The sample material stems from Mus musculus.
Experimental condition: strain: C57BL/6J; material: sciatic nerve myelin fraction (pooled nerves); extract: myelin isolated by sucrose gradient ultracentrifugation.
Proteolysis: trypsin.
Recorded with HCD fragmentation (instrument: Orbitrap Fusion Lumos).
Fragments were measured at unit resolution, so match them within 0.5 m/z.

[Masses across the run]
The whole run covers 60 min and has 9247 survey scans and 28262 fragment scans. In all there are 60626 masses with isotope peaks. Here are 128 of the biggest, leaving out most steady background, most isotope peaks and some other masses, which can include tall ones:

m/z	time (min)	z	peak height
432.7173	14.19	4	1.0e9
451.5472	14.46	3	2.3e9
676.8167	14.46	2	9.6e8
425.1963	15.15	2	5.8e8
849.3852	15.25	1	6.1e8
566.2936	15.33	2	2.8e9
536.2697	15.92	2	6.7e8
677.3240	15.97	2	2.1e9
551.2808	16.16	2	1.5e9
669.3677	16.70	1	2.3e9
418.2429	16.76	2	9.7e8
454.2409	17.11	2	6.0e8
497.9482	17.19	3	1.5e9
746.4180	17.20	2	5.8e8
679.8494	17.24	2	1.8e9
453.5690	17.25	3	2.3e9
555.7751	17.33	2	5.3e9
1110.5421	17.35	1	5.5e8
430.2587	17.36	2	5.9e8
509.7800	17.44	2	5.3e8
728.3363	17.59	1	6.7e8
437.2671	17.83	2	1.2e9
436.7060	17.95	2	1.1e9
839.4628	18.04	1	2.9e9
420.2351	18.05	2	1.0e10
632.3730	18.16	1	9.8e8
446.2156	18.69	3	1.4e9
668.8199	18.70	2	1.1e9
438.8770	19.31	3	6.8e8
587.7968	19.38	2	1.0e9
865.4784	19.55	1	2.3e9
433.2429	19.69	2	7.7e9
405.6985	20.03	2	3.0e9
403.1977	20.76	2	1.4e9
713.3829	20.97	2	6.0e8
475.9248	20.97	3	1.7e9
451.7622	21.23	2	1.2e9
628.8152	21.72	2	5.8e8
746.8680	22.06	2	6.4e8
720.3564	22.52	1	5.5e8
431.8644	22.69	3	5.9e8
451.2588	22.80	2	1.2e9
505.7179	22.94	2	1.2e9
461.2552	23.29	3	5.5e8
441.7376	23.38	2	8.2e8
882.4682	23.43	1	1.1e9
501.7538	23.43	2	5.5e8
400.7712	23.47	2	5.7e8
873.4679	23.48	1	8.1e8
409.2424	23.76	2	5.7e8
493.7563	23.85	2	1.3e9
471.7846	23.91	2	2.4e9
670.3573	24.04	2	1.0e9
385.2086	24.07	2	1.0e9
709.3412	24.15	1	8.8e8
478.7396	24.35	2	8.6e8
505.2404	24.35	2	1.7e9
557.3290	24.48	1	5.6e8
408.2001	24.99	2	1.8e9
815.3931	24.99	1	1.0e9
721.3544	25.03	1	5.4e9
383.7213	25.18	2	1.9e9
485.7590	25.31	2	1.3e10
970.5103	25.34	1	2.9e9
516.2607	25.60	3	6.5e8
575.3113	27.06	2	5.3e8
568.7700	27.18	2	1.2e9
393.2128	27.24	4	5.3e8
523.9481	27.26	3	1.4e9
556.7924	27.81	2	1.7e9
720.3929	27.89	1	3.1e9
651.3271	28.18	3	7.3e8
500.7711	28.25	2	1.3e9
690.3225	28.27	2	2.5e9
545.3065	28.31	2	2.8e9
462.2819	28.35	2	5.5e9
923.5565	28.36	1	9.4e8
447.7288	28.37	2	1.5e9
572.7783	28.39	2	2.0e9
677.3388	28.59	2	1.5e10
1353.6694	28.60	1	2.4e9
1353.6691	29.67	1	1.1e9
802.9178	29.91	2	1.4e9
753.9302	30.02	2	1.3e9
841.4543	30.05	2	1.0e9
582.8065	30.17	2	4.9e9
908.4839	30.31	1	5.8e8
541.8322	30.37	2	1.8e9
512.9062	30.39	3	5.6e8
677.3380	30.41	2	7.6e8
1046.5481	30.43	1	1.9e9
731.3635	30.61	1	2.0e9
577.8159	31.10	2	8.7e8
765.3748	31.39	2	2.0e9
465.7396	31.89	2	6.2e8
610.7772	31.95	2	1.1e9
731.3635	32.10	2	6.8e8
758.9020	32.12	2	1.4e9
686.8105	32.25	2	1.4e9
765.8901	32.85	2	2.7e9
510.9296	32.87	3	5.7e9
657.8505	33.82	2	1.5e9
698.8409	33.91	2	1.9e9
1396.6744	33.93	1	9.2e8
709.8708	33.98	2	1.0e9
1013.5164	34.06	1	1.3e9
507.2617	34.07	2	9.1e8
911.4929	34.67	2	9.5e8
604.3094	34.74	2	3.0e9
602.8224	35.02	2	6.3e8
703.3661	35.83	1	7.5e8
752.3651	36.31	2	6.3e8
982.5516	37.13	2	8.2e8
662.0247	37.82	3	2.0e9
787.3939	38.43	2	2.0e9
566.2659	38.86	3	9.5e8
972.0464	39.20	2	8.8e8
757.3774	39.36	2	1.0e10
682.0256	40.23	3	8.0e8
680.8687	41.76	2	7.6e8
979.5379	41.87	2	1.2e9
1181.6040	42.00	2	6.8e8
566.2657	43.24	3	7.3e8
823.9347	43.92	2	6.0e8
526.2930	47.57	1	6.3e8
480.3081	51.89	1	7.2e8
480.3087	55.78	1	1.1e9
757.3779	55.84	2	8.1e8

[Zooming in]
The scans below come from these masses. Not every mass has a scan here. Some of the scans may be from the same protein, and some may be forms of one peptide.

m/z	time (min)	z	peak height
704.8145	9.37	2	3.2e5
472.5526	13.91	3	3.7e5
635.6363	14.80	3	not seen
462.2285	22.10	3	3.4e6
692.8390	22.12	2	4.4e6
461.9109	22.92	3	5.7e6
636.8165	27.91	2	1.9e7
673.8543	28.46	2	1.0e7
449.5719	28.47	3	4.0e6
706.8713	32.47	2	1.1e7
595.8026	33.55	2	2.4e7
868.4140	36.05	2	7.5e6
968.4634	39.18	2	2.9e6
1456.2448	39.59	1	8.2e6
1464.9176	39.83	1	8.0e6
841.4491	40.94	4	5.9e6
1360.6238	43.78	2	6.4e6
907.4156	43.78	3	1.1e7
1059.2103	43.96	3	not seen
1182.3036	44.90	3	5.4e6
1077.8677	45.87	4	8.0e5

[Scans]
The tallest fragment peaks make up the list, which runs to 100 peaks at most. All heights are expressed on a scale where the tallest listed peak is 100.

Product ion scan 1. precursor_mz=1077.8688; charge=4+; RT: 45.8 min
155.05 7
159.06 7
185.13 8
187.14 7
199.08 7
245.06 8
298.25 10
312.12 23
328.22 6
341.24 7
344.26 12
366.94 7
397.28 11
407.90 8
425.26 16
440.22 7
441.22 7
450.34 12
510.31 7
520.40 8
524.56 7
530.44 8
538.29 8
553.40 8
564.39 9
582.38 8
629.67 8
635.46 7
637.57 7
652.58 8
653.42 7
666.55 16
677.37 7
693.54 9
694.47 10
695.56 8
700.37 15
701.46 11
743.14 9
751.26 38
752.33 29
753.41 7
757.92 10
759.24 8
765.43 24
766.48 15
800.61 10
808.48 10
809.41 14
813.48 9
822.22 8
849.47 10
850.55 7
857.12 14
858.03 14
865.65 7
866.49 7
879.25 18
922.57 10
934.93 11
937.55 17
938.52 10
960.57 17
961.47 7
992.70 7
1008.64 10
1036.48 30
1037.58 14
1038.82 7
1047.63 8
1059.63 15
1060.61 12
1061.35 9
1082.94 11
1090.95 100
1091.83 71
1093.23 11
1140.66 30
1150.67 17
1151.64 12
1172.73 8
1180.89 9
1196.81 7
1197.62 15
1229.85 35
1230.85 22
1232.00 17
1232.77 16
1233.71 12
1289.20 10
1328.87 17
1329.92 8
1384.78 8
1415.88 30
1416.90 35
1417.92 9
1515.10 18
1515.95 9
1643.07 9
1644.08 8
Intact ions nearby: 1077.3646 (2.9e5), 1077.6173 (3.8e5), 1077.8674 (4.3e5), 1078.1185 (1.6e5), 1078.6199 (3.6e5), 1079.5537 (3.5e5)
Candidate: VEDPFYWVNPGVLTLIALVPTILLQVSVGLVFLFLQHR via the M+2 peak (confidence 95%)
Protein: Myelin-oligodendrocyte glycoprotein (Mog, Q80YU5)
Peak annotations: 159.06 = immonium W; 312.12 = y2; 344.26 = b3; 440.22 = y3; 441.22 = b4; 530.44 = y8(2+); 553.40 = y4; 700.37 = y5; 751.26 = b6; 813.48 = y6; 822.22 = y14(2+) or y22(3+); 937.55 = b7; 938.52 = b7 isotope; 960.57 = y7; 961.47 = y7 isotope; 1036.48 = b8; 1037.58 = b8 isotope; 1059.63 = y8; 1060.61 = y8 isotope; 1090.95 = y19(2+); 1140.66 = y20(2+); 1150.67 = b9; 1151.64 = b9 isotope; 1172.73 = y9; 1196.81 = y21(2+); 1229.85 = y10; 1230.85 = y10 isotope; 1289.20 = y23(2+); 1328.87 = y11; 1329.92 = y11 isotope; 1415.88 = y12; 1515.10 = y13; 1515.95 = y13 isotope; 1643.07 = y14; 1644.08 = y14 isotope

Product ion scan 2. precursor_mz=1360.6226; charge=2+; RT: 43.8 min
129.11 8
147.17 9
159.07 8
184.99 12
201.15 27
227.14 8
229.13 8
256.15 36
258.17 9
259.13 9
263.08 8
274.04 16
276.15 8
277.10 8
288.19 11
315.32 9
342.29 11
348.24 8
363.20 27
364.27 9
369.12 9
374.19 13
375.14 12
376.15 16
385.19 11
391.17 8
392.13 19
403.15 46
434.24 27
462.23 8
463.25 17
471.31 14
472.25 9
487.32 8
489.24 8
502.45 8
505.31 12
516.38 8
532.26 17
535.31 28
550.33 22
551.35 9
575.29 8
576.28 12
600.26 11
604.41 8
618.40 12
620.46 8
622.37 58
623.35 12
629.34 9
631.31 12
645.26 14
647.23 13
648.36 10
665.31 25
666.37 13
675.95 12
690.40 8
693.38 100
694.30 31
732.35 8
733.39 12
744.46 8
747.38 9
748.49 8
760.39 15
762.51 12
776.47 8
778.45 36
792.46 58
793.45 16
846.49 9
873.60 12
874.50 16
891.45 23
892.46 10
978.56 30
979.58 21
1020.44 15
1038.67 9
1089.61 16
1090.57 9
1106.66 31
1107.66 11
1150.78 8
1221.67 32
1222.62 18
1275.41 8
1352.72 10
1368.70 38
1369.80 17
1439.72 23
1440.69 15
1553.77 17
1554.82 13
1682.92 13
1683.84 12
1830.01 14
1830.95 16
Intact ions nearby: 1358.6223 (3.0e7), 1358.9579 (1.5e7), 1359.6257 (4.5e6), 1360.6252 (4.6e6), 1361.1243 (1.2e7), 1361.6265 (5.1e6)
Candidate: DSAEFDLLFENAFDQWVASTASEK (confidence 99%)
Protein: Syntaxin-binding protein 6 (Stxbp6, Q8R3T5)
Peak annotations: 129.11 = y1-H2O; 147.17 = y1; 159.07 = immonium W; 256.15 = b3-H2O; 258.17 = y2-H2O; 259.13 = y2-NH3; 274.04 = b3; 276.15 = y2; 363.20 = y3; 364.27 = y3 isotope; 385.19 = b4-H2O; 403.15 = b4; 434.24 = y4; 532.26 = b5-H2O; 535.31 = y5; 550.33 = b5; 551.35 = b5 isotope; 604.41 = y6-H2O; 622.37 = y6; 623.35 = y6 isotope; 647.23 = b6-H2O; 665.31 = b6; 666.37 = b6 isotope; 693.38 = y7; 694.30 = y7 isotope; 760.39 = b7-H2O; 778.45 = b7; 792.46 = y8; 793.45 = y8 isotope; 891.45 = b8; 892.46 = b8 isotope; 978.56 = y9; 979.58 = y9 isotope; 1020.44 = b9-H2O; 1038.67 = b9; 1089.61 = y10-NH3; 1090.57 = y10-NH3 isotope; 1106.66 = y10; 1107.66 = y10 isotope; 1221.67 = y11; 1222.62 = y11 isotope; 1352.72 = b12; 1368.70 = y12; 1369.80 = y12 isotope; 1439.72 = y13; 1440.69 = y13 isotope; 1553.77 = y14; 1554.82 = y14 isotope; 1682.92 = y15; 1683.84 = y15 isotope; 1830.01 = y16; 1830.95 = y16 isotope

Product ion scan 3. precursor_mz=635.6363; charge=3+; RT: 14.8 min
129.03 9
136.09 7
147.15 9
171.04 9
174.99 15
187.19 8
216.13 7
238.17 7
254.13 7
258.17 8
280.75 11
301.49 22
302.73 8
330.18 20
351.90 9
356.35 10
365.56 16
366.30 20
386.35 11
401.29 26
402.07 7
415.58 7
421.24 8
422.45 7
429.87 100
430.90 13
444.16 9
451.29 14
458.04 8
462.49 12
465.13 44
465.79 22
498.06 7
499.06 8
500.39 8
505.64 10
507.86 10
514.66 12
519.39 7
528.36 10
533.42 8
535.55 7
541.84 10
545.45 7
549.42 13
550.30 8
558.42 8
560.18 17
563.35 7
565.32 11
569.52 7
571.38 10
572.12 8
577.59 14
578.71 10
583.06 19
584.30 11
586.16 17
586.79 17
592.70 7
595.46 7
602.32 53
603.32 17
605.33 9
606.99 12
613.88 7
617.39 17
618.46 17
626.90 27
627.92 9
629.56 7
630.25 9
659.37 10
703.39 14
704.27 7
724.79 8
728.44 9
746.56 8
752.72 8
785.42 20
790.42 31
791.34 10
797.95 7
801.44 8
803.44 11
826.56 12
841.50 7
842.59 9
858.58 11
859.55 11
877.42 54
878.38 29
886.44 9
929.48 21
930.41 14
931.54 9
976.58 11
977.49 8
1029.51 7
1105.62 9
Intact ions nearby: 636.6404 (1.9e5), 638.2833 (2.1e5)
Candidate: (carb)-GHQGHVAAGAVSSTPSNER (confidence 85%)
Protein: Synemin (Synm, Q70IV5)
Peak annotations: 238.17 = b2; 280.75 = b5(2+); 330.18 = b6(2+); 401.29 = b8(2+) or y3-NH3; 429.87 = b9(2+); 465.13 = b10(2+); 549.42 = b12-H2O(2+); 558.42 = b12(2+); 560.18 = b5; 602.32 = y5; 603.32 = y5 isotope; 659.37 = b6; 703.39 = y6; 704.27 = y6 isotope; 790.42 = y7; 791.34 = y7 isotope; 801.44 = b8 or b17(2+); 841.50 = b9-NH3; 877.42 = y8; 878.38 = y8 isotope; 929.48 = b10; 930.41 = b10 isotope; 976.58 = y9; 977.49 = y9 isotope; 1029.51 = y10-H2O

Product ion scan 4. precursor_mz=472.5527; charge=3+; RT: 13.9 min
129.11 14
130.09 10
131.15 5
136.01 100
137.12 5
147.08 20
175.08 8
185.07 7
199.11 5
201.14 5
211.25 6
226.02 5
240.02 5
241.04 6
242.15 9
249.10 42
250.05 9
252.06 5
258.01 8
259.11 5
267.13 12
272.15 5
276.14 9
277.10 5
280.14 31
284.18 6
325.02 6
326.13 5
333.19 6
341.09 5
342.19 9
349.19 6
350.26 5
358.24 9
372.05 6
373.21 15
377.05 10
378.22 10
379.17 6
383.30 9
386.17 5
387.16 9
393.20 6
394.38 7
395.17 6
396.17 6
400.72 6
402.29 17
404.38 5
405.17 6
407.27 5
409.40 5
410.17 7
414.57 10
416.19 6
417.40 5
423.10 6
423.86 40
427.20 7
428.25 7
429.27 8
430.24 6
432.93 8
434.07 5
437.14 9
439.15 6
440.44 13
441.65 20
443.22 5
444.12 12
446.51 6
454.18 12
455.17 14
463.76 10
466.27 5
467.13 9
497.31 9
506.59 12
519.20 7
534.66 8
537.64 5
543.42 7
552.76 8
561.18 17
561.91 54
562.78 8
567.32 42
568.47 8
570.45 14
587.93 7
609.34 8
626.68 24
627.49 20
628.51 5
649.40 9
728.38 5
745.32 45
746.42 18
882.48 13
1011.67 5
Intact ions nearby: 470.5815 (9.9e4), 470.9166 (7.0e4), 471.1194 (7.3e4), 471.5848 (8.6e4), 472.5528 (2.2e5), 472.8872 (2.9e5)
Candidate: YLQEHPEDQEK (confidence 99%)
Protein: Dedicator of cytokinesis protein 5 (Dock5, B2RY04)
Peak annotations: 129.11 = y1-H2O; 136.01 = immonium Y; 147.08 = y1; 249.10 = a2; 276.14 = y2; 373.21 = y6(2+); 386.17 = y3-H2O; 387.16 = b3-H2O or y3-NH3; 405.17 = b3; 440.44 = b7-H2O(2+); 441.65 = y7(2+); 506.59 = y8(2+) or b8(2+); 519.20 = y4; 570.45 = y9(2+); 745.32 = y6; 746.42 = y6 isotope; 882.48 = y7

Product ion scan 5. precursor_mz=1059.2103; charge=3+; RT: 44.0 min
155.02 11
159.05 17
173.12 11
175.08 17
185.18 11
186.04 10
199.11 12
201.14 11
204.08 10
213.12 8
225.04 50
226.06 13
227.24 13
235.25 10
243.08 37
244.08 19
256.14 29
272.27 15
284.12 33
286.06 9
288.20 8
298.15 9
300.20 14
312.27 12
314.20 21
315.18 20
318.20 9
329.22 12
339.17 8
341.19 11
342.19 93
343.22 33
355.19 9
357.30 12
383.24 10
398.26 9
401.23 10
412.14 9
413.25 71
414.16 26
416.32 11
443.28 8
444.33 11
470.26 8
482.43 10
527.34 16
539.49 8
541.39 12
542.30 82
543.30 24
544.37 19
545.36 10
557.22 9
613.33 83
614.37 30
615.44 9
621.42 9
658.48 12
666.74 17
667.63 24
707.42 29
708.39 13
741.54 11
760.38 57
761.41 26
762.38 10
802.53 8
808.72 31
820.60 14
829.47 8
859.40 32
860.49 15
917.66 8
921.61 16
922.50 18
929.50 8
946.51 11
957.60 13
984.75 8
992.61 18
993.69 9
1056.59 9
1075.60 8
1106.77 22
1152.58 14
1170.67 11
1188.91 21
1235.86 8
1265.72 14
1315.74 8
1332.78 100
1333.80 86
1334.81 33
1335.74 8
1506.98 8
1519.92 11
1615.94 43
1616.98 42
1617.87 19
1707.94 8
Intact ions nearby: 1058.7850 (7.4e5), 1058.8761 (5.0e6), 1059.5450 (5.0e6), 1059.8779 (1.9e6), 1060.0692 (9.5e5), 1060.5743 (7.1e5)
Candidate: (carb)-SLVAEAFVSQIAATEPWPENATLYQQLR (confidence 90%)
Protein: Metaxin-2 (Mtx2, O88441)
Peak annotations: 159.05 = immonium W; 175.08 = y1; 288.20 = y2; 398.26 = y3-H2O; 416.32 = y3; 527.34 = y4-NH3; 544.37 = y4; 707.42 = y5; 708.39 = y5 isotope; 802.53 = y6-H2O; 808.72 = y13(2+); 820.60 = y6 or b16-H2O(2+); 829.47 = b16(2+); 921.61 = y7; 922.50 = b17(2+); 929.50 = b9-H2O; 992.61 = y8; 993.69 = y8 isotope; 1075.60 = b10; 1106.77 = y9 or y19-NH3(2+); 1170.67 = b11-H2O; 1315.74 = y11-NH3; 1332.78 = y11; 1333.80 = y11 isotope; 1615.94 = y13; 1616.98 = y13 isotope

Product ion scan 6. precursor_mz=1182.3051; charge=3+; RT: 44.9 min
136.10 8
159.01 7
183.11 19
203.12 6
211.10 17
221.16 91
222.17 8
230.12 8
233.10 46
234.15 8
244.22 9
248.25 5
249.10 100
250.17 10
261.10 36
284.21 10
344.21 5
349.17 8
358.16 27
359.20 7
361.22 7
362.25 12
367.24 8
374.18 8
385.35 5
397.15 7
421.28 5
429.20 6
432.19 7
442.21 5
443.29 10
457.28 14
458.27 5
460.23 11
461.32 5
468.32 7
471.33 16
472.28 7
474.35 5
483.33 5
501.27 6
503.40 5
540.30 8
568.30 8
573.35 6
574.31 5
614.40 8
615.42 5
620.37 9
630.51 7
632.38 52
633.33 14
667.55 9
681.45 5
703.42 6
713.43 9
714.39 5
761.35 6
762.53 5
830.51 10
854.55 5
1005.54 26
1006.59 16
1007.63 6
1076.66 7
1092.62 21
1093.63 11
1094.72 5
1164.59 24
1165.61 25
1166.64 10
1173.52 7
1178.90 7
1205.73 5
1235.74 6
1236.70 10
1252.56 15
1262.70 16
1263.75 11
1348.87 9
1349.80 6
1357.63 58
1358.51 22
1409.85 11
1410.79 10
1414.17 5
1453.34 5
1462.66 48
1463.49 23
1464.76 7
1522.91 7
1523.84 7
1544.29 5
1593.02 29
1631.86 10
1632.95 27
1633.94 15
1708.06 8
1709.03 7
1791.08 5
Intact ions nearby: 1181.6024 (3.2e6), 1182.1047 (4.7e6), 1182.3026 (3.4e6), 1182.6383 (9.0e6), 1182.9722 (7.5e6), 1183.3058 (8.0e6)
Candidate: TFIPYPLPLFVYSWIGKLFGLSPFEPWTTK (confidence 99%)
Protein: NADH dehydrogenase [ubiquinone] 1 alpha subcomplex subunit 9, mitochondrial (Ndufa9, Q9DC69)
Peak annotations: 136.10 = immonium Y; 159.01 = immonium W; 221.16 = a2; 248.25 = y2; 249.10 = b2; 344.21 = b3-H2O; 349.17 = y3; 362.25 = b3; 503.40 = y8(2+); 614.40 = y5-H2O; 632.38 = y5; 633.33 = y5 isotope; 761.35 = y6; 854.55 = y15(2+); 1005.54 = y8; 1006.59 = y8 isotope; 1092.62 = y9; 1093.63 = y9 isotope; 1178.90 = y20(2+); 1205.73 = y10; 1252.56 = y21(2+); 1262.70 = y11; 1263.75 = y11 isotope; 1357.63 = y23(2+); 1409.85 = y12; 1410.79 = y12 isotope; 1453.34 = y25-H2O(2+); 1462.66 = y25(2+); 1522.91 = y13; 1523.84 = y13 isotope; 1632.95 = y14-H2O; 1708.06 = y15; 1709.03 = y15 isotope

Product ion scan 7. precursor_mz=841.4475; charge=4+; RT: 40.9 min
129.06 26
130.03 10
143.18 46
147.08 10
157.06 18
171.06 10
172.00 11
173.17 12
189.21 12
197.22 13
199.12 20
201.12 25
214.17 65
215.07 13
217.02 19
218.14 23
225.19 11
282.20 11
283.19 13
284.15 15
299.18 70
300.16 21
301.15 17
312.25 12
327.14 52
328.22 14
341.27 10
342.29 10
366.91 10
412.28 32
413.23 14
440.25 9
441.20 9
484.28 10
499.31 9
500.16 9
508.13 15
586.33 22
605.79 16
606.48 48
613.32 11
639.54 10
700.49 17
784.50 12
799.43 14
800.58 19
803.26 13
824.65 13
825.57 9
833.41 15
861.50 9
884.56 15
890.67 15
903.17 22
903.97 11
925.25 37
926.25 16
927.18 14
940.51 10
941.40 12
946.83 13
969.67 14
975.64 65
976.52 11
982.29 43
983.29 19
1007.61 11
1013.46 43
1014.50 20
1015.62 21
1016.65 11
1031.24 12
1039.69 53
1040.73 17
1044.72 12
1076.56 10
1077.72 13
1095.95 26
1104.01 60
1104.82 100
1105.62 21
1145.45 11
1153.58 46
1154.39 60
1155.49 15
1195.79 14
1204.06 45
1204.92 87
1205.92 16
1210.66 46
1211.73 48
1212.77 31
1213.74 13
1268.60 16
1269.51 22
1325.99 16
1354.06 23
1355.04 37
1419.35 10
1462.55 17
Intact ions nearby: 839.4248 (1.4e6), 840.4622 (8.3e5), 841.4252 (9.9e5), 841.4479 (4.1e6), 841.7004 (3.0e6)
Candidate: GVGIISEGNETVEDIAARLN(deam)IPVSQVNPRDAK (confidence 45%); or GVGIISEGNETVEDIAARLNIPVSQ(deam)VNPRDAK (confidence 35%)
Too few site-determining ions to place the modification firmly.
Protein: Sodium/potassium-transporting ATPase subunit alpha-3 (Atp1a3, Q6PIC6), if the peptide is right
Peak annotations, taking the likeliest candidate: 129.06 = a2 or y1-H2O; 147.08 = y1; 157.06 = b2; 201.12 = y2-NH3; 214.17 = b3; 218.14 = y2; 327.14 = b4; 440.25 = b5; 586.33 = y5; 700.49 = y6; 799.43 = y7; 803.26 = y22(3+); 925.25 = y17(2+); 975.64 = y27(3+); 982.29 = y18(2+); 1039.69 = y19(2+); 1104.01 = y20(2+); 1153.58 = y21(2+); 1204.06 = y22(2+); 1210.66 = y11; 1268.60 = y23(2+) or b13-NH3; 1325.99 = y24(2+); 1354.06 = y25(2+); 1462.55 = y27(2+)

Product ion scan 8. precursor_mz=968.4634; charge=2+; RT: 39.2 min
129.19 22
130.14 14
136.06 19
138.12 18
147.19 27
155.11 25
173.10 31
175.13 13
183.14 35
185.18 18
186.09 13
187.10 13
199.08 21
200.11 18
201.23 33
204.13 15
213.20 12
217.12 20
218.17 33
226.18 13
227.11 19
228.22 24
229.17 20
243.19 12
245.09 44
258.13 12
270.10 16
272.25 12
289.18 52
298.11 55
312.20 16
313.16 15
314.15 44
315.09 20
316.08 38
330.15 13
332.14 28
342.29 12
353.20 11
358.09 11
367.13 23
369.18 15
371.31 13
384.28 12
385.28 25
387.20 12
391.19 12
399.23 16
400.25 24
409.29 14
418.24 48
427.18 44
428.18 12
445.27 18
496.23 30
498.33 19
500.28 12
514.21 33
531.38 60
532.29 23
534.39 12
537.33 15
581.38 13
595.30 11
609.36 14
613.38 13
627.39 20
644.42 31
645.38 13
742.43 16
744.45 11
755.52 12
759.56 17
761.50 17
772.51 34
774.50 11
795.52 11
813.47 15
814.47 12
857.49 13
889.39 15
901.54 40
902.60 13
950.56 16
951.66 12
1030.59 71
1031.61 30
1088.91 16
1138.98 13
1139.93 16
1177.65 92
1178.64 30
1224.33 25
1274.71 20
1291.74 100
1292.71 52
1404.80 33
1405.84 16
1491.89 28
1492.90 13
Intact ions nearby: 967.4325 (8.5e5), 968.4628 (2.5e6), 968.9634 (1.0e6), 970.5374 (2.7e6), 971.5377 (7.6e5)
Candidate: EADESLNFEEQILEAAK (confidence 99%)
Protein: Talin-1 (Tln1, P26039)
Peak annotations: 129.19 = y1-H2O; 147.19 = y1; 173.10 = a2; 183.14 = b2-H2O; 201.23 = b2; 218.17 = y2; 289.18 = y3; 298.11 = b3-H2O; 316.08 = b3; 400.25 = y4-H2O; 418.24 = y4; 427.18 = b4-H2O; 428.18 = b4-H2O isotope; 445.27 = b4; 514.21 = b5-H2O; 531.38 = y5; 627.39 = y6-NH3 or b6-H2O; 644.42 = y6; 742.43 = b7-NH3; 755.52 = y7-NH3; 772.51 = y7; 889.39 = b8-NH3; 901.54 = y8; 902.60 = y8 isotope; 1030.59 = y9; 1031.61 = y9 isotope; 1177.65 = y10; 1178.64 = y10 isotope; 1291.74 = y11; 1292.71 = y11 isotope; 1404.80 = y12; 1405.84 = y12 isotope; 1491.89 = y13; 1492.90 = y13 isotope

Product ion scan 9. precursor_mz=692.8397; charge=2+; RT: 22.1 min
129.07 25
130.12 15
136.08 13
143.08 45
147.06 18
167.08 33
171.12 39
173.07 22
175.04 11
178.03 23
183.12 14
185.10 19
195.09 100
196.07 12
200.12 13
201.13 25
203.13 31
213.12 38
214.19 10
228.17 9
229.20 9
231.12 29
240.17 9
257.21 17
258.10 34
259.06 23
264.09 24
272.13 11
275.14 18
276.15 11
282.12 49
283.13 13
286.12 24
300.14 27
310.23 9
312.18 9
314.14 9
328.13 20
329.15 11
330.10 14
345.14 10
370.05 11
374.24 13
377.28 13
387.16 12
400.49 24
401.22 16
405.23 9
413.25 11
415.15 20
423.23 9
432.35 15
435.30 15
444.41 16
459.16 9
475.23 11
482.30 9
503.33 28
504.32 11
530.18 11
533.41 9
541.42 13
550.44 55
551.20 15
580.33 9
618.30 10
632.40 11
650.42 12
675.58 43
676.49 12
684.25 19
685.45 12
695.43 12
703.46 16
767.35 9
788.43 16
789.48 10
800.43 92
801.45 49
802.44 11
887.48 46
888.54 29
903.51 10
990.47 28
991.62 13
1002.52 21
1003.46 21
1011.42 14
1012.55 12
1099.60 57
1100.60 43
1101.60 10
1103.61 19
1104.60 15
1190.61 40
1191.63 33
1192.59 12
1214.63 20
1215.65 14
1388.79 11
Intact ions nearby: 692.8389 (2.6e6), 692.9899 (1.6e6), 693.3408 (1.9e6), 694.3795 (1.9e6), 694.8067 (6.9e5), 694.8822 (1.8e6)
Candidate: GHSLSDGLDEVQK (confidence 99%)
Protein: Metaxin-2 (Mtx2, O88441)
Peak annotations: 129.07 = y1-H2O; 147.06 = y1; 167.08 = a2; 195.09 = b2; 257.21 = y2-H2O; 264.09 = b3-H2O; 275.14 = y2; 282.12 = b3; 374.24 = y3; 377.28 = b4-H2O; 482.30 = b5; 503.33 = y4; 504.32 = y4 isotope; 618.30 = y5; 767.35 = b8; 788.43 = y7; 789.48 = y7 isotope; 903.51 = y8; 990.47 = y9; 991.62 = y9 isotope; 1011.42 = b10; 1103.61 = y10; 1104.60 = y10 isotope; 1190.61 = y11; 1191.63 = y11 isotope

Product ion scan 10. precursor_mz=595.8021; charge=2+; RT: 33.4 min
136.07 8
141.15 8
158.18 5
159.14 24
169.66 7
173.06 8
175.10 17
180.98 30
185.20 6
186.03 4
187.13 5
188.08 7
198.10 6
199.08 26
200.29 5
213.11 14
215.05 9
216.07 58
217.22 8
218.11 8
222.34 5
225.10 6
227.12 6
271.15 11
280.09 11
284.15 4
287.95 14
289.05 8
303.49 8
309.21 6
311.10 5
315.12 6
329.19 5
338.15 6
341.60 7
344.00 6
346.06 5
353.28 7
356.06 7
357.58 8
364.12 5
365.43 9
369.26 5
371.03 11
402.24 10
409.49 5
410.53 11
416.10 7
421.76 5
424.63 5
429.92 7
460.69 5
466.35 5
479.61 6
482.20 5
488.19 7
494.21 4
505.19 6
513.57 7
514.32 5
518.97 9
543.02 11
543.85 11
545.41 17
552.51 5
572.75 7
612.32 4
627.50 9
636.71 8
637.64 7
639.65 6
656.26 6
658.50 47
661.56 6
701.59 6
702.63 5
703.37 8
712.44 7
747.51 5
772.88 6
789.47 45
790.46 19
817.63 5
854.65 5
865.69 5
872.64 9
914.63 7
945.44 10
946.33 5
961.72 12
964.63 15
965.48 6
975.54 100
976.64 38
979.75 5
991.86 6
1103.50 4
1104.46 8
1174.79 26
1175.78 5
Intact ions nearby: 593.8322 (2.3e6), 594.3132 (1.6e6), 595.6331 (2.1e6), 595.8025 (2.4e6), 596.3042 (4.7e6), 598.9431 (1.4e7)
Candidate: SQWMLEQLR (confidence 99%)
Protein: Syntaxin-binding protein 6 (Stxbp6, Q8R3T5)
Peak annotations: 158.18 = y1-NH3; 159.14 = immonium W; 175.10 = y1; 188.08 = a2; 198.10 = b2-H2O; 199.08 = b2-NH3; 216.07 = b2; 271.15 = y2-NH3; 287.95 = y2; 402.24 = b3; 545.41 = y4; 658.50 = y5; 789.47 = y6; 790.46 = y6 isotope; 975.54 = y7; 976.64 = y7 isotope

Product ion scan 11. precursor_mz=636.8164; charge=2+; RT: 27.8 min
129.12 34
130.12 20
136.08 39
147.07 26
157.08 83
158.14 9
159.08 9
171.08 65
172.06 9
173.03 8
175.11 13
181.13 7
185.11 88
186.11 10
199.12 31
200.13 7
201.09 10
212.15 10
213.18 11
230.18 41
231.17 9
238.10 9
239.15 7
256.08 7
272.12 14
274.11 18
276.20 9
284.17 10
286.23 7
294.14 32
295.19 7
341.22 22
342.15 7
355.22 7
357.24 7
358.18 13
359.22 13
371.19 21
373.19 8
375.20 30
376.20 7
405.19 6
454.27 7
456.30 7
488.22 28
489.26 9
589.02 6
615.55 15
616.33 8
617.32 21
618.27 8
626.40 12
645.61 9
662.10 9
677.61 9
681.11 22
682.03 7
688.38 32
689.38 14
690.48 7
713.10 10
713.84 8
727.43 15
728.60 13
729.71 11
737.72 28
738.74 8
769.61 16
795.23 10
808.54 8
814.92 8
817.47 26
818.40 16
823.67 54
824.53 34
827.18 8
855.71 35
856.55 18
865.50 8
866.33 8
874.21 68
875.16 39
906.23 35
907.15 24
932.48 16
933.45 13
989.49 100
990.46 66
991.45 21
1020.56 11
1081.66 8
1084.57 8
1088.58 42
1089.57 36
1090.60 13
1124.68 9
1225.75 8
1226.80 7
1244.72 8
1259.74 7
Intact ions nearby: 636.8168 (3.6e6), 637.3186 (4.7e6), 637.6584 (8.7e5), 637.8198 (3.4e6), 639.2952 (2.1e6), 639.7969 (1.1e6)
Candidate: ALVGDEAELPCR (confidence 99%)
Protein: Myelin-oligodendrocyte glycoprotein (Mog, Q80YU5)
Peak annotations: 157.08 = a2 or y1-H2O; 175.11 = y1; 185.11 = b2; 284.17 = b3; 341.22 = b4; 357.24 = y3-H2O; 358.18 = y3-NH3; 375.20 = y3; 376.20 = y3 isotope; 456.30 = b5; 488.22 = y4; 489.26 = y4 isotope; 617.32 = y5; 618.27 = y5 isotope; 688.38 = y6; 689.38 = y6 isotope; 817.47 = y7; 818.40 = y7 isotope; 932.48 = y8; 989.49 = y9; 990.46 = y9 isotope; 1088.58 = y10; 1089.57 = y10 isotope

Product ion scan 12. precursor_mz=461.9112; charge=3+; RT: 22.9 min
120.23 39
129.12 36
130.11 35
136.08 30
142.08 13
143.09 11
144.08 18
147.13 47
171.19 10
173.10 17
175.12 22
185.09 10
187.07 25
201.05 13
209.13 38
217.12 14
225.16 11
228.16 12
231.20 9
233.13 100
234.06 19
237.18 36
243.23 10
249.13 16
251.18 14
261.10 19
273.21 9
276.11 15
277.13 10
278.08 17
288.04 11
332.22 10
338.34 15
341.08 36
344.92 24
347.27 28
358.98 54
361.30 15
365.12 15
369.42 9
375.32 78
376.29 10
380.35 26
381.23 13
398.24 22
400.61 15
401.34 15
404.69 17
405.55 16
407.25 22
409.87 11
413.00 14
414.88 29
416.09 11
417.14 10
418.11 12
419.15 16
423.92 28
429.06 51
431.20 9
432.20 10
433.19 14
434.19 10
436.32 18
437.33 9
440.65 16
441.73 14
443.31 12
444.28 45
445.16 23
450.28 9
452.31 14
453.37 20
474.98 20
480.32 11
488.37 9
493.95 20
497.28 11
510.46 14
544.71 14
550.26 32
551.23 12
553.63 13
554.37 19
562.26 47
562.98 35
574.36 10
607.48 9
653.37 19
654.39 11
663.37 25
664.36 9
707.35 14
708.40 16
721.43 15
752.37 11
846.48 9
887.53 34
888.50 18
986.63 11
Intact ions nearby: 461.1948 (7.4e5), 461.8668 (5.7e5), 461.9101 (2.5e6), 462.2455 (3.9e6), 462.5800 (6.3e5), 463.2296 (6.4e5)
Candidate: FIHVSHLNASMK (confidence 99%)
Protein: NADH dehydrogenase [ubiquinone] 1 alpha subcomplex subunit 9, mitochondrial (Ndufa9, Q9DC69)
Peak annotations: 120.23 = immonium F; 129.12 = y1-H2O; 147.13 = y1; 233.13 = a2; 261.10 = b2 or y2-NH3; 278.08 = y2; 332.22 = y6(2+); 361.30 = b6(2+); 365.12 = y3; 375.32 = y10(3+); 398.24 = b3; 436.32 = y4; 444.28 = y8(2+); 474.98 = b8(2+); 493.95 = y9(2+); 497.28 = b4; 510.46 = b9(2+); 550.26 = y5; 551.23 = y5 isotope; 562.26 = y10(2+); 663.37 = y6; 664.36 = y6 isotope; 721.43 = b6; 887.53 = y8; 888.50 = y8 isotope; 986.63 = y9

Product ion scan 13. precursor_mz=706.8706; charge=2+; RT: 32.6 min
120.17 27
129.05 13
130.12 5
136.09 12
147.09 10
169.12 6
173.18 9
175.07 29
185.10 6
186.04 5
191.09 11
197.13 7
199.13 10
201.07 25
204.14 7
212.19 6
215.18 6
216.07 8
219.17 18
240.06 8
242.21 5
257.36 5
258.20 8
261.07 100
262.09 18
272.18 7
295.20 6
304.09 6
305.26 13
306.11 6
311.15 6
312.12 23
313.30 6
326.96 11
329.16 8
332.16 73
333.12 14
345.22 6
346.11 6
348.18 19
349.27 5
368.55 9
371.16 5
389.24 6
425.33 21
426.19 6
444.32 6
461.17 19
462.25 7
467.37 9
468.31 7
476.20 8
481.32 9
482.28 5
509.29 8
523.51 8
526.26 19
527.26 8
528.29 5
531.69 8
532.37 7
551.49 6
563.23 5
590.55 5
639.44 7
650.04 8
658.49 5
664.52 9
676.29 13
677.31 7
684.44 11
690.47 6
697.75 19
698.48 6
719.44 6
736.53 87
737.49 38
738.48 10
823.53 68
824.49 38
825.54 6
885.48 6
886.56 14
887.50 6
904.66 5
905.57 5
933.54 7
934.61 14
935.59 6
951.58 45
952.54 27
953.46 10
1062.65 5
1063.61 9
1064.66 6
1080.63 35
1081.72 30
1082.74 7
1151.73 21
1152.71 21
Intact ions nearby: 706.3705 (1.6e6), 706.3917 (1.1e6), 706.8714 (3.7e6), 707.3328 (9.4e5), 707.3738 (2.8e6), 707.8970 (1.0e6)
Candidate: (carb)-AFAEQSPLTLHR (confidence 85%)
Protein: Ciliary neurotrophic factor (Cntf, P51642)
Peak annotations: 120.17 = immonium F; 175.07 = y1; 295.20 = y2-NH3; 305.26 = a3; 312.12 = y2; 425.33 = y3; 426.19 = y3 isotope; 444.32 = b4-H2O; 509.29 = y4-NH3; 526.26 = y4; 527.26 = y4 isotope; 639.44 = y5; 650.04 = y11(2+); 697.75 = p-H2O(2+); 719.44 = y6-NH3; 736.53 = y6; 737.49 = y6 isotope; 823.53 = y7; 824.49 = y7 isotope; 933.54 = y8-H2O; 934.61 = y8-NH3; 935.59 = y8-NH3 isotope; 951.58 = y8; 952.54 = y8 isotope; 1062.65 = y9-H2O; 1063.61 = y9-NH3; 1064.66 = y9-NH3 isotope; 1080.63 = y9; 1081.72 = y9 isotope; 1151.73 = y10

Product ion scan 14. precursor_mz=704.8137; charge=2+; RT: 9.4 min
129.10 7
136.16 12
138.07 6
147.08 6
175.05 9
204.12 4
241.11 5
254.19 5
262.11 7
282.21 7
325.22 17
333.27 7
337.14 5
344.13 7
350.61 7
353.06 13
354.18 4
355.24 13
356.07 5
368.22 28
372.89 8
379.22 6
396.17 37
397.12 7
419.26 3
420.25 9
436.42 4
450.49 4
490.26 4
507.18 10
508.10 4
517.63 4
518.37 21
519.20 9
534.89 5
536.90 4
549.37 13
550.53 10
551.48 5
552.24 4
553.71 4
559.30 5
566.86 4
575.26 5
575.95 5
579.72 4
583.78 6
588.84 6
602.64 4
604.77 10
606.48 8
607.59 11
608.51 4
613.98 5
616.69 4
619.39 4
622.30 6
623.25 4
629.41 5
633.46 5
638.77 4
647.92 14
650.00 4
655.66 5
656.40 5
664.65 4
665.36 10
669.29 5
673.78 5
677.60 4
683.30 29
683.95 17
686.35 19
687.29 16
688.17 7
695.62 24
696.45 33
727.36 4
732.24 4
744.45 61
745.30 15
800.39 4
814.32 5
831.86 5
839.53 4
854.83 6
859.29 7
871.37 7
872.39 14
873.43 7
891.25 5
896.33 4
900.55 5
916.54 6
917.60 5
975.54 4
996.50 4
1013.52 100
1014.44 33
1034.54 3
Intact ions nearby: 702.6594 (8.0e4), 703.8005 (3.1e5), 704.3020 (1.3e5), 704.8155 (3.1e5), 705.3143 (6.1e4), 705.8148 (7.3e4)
Candidate: (carb)-ASGHPGDPESQQR (confidence 70%)
Protein: Talin-1 (Tln1, P26039), if the peptide is right
Peak annotations: 241.11 = b3-H2O; 368.22 = a4; 396.17 = b4; 397.12 = b4 isotope; 518.37 = y4; 519.20 = y4 isotope; 629.41 = y5-H2O; 647.92 = y12(2+); 665.36 = b7; 744.45 = y6; 745.30 = y6 isotope; 916.54 = y8; 996.50 = y9-NH3; 1013.52 = y9; 1014.44 = y9 isotope

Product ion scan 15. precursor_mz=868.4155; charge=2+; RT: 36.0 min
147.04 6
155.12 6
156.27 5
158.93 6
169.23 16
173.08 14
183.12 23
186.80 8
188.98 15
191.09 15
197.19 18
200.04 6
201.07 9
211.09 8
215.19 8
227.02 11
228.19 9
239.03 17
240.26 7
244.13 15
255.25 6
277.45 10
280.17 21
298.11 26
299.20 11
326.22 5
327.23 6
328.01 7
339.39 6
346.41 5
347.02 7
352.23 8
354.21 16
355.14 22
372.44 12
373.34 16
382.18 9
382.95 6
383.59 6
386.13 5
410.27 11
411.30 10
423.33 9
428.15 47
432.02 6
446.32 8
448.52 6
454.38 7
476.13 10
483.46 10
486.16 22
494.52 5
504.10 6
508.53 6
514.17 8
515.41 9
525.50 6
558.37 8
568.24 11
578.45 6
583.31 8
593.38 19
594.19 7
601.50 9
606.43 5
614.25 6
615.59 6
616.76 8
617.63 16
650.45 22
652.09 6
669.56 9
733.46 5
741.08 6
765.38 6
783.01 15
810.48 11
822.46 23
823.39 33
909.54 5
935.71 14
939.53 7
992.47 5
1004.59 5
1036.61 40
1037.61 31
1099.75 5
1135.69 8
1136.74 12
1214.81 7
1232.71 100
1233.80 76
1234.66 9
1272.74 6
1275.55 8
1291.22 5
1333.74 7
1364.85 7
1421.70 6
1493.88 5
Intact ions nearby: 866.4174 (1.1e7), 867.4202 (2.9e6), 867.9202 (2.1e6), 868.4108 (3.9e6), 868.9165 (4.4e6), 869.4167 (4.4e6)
Candidate: EADGMPVTIGDGGLFEK (confidence 99%)
Protein: Ciliary neurotrophic factor (Cntf, P51642)
Peak annotations: 173.08 = a2; 183.12 = b2-H2O; 201.07 = b2; 298.11 = b3-H2O; 355.14 = b4-H2O; 373.34 = b4; 423.33 = y3; 486.16 = b5-H2O; 504.10 = b5; 583.31 = b6-H2O; 593.38 = y5; 594.19 = y5 isotope; 650.45 = y6; 765.38 = y7; 822.46 = y8; 935.71 = y9; 1036.61 = y10; 1037.61 = y10 isotope; 1135.69 = y11; 1214.81 = y12-H2O; 1232.71 = y12; 1233.80 = y12 isotope

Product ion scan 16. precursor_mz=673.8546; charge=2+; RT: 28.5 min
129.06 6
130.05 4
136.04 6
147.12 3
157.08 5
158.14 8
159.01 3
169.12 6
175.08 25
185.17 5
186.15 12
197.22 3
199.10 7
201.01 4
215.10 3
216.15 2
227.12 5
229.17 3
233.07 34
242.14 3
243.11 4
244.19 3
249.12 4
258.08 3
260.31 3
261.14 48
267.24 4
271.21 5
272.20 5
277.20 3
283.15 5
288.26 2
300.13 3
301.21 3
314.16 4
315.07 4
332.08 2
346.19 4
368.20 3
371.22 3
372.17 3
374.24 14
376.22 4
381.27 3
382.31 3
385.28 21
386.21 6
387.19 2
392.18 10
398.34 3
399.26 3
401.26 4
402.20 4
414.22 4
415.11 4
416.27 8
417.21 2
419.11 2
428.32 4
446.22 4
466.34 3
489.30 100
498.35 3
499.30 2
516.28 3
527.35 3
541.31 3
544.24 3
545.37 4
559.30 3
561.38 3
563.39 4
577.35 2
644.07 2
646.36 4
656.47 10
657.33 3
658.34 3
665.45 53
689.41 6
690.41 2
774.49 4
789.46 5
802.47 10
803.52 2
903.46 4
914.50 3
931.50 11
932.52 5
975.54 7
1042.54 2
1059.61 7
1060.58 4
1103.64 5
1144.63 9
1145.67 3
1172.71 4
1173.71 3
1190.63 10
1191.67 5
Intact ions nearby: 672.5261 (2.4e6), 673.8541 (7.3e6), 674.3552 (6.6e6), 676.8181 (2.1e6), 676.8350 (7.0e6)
Relative to scan 10, this peptide measures about 156.11 Da heavier. Shared peaks include scan 10's y1, y2, y4, y5, y6 and y7. Shifted by that mass: that scan's b2 to 372.17 (b3 here).
Candidate: RSQWMLEQLR (confidence 99%)
Protein: Syntaxin-binding protein 6 (Stxbp6, Q8R3T5)
Peak annotations: 129.06 = a1; 158.14 = y1-NH3; 175.08 = y1; 227.12 = b2-NH3; 244.19 = b2; 271.21 = y2-NH3; 288.26 = y2; 372.17 = b3; 399.26 = y3-NH3; 416.27 = y3; 417.21 = y3 isotope; 527.35 = y4-H2O; 541.31 = b4-NH3; 545.37 = y4; 658.34 = y5; 689.41 = b5; 690.41 = b5 isotope; 774.49 = a6; 789.46 = y6; 802.47 = b6; 803.52 = b6 isotope; 914.50 = b7-NH3; 931.50 = b7; 932.52 = b7 isotope; 975.54 = y7; 1042.54 = b8-NH3; 1059.61 = b8; 1060.58 = b8 isotope; 1103.64 = y8; 1144.63 = a9; 1190.63 = y9; 1191.67 = y9 isotope

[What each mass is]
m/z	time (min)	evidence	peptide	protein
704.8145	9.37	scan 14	(carb)-ASGHPGDPESQQR (uncertain)	Tln1, if the peptide is right
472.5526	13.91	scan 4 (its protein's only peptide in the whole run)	YLQEHPEDQEK	Dock5 (rests on one peptide)
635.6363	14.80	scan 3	(carb)-GHQGHVAAGAVSSTPSNER	Synm
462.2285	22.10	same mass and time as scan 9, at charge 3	GHSLSDGLDEVQK	Mtx2
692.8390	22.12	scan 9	GHSLSDGLDEVQK	Mtx2
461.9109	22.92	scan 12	FIHVSHLNASMK	Ndufa9
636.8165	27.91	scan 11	ALVGDEAELPCR	Mog
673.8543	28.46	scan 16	RSQWMLEQLR	Stxbp6
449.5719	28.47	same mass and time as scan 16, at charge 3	RSQWMLEQLR	Stxbp6
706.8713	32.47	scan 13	(carb)-AFAEQSPLTLHR	Cntf
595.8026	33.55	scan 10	SQWMLEQLR	Stxbp6
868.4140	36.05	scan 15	EADGMPVTIGDGGLFEK	Cntf
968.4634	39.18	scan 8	EADESLNFEEQILEAAK	Tln1
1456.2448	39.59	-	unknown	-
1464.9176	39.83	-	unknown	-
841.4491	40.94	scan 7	GVGIISEGNETVEDIAARLN(deam)IPVSQVNPRDAK (only a guess)	Atp1a3, if the peptide is right
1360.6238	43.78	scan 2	DSAEFDLLFENAFDQWVASTASEK	Stxbp6
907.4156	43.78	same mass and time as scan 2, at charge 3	DSAEFDLLFENAFDQWVASTASEK	Stxbp6
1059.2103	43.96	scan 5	(carb)-SLVAEAFVSQIAATEPWPENATLYQQLR	Mtx2
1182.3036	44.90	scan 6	TFIPYPLPLFVYSWIGKLFGLSPFEPWTTK	Ndufa9
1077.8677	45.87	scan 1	VEDPFYWVNPGVLTLIALVPTILLQVSVGLVFLFLQHR via the M+2 peak	Mog

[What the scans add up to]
- Scans 1 and 11: 2 peptides of Myelin-oligodendrocyte glycoprotein (Mog, Q80YU5). These scans cover residues 70-81 and 171-208 of its 274 residues.
- Scans 2, 10 and 16: 3 peptides of Syntaxin-binding protein 6 (Stxbp6, Q8R3T5). These scans cover residues 77-86 and 96-119 of its 210 residues.
- Scans 5 and 9: 2 peptides of Metaxin-2 (Mtx2, O88441). These scans cover residues 2-29 and 96-108 of its 263 residues.
- Scans 6 and 12: 2 peptides of NADH dehydrogenase [ubiquinone] 1 alpha subcomplex subunit 9, mitochondrial (Ndufa9, Q9DC69). These scans cover residues 164-175 and 287-316 of its 377 residues.
- Scans 13 and 15: 2 peptides of Ciliary neurotrophic factor (Cntf, P51642). These scans cover residues 2-13 and 138-154 of its 198 residues.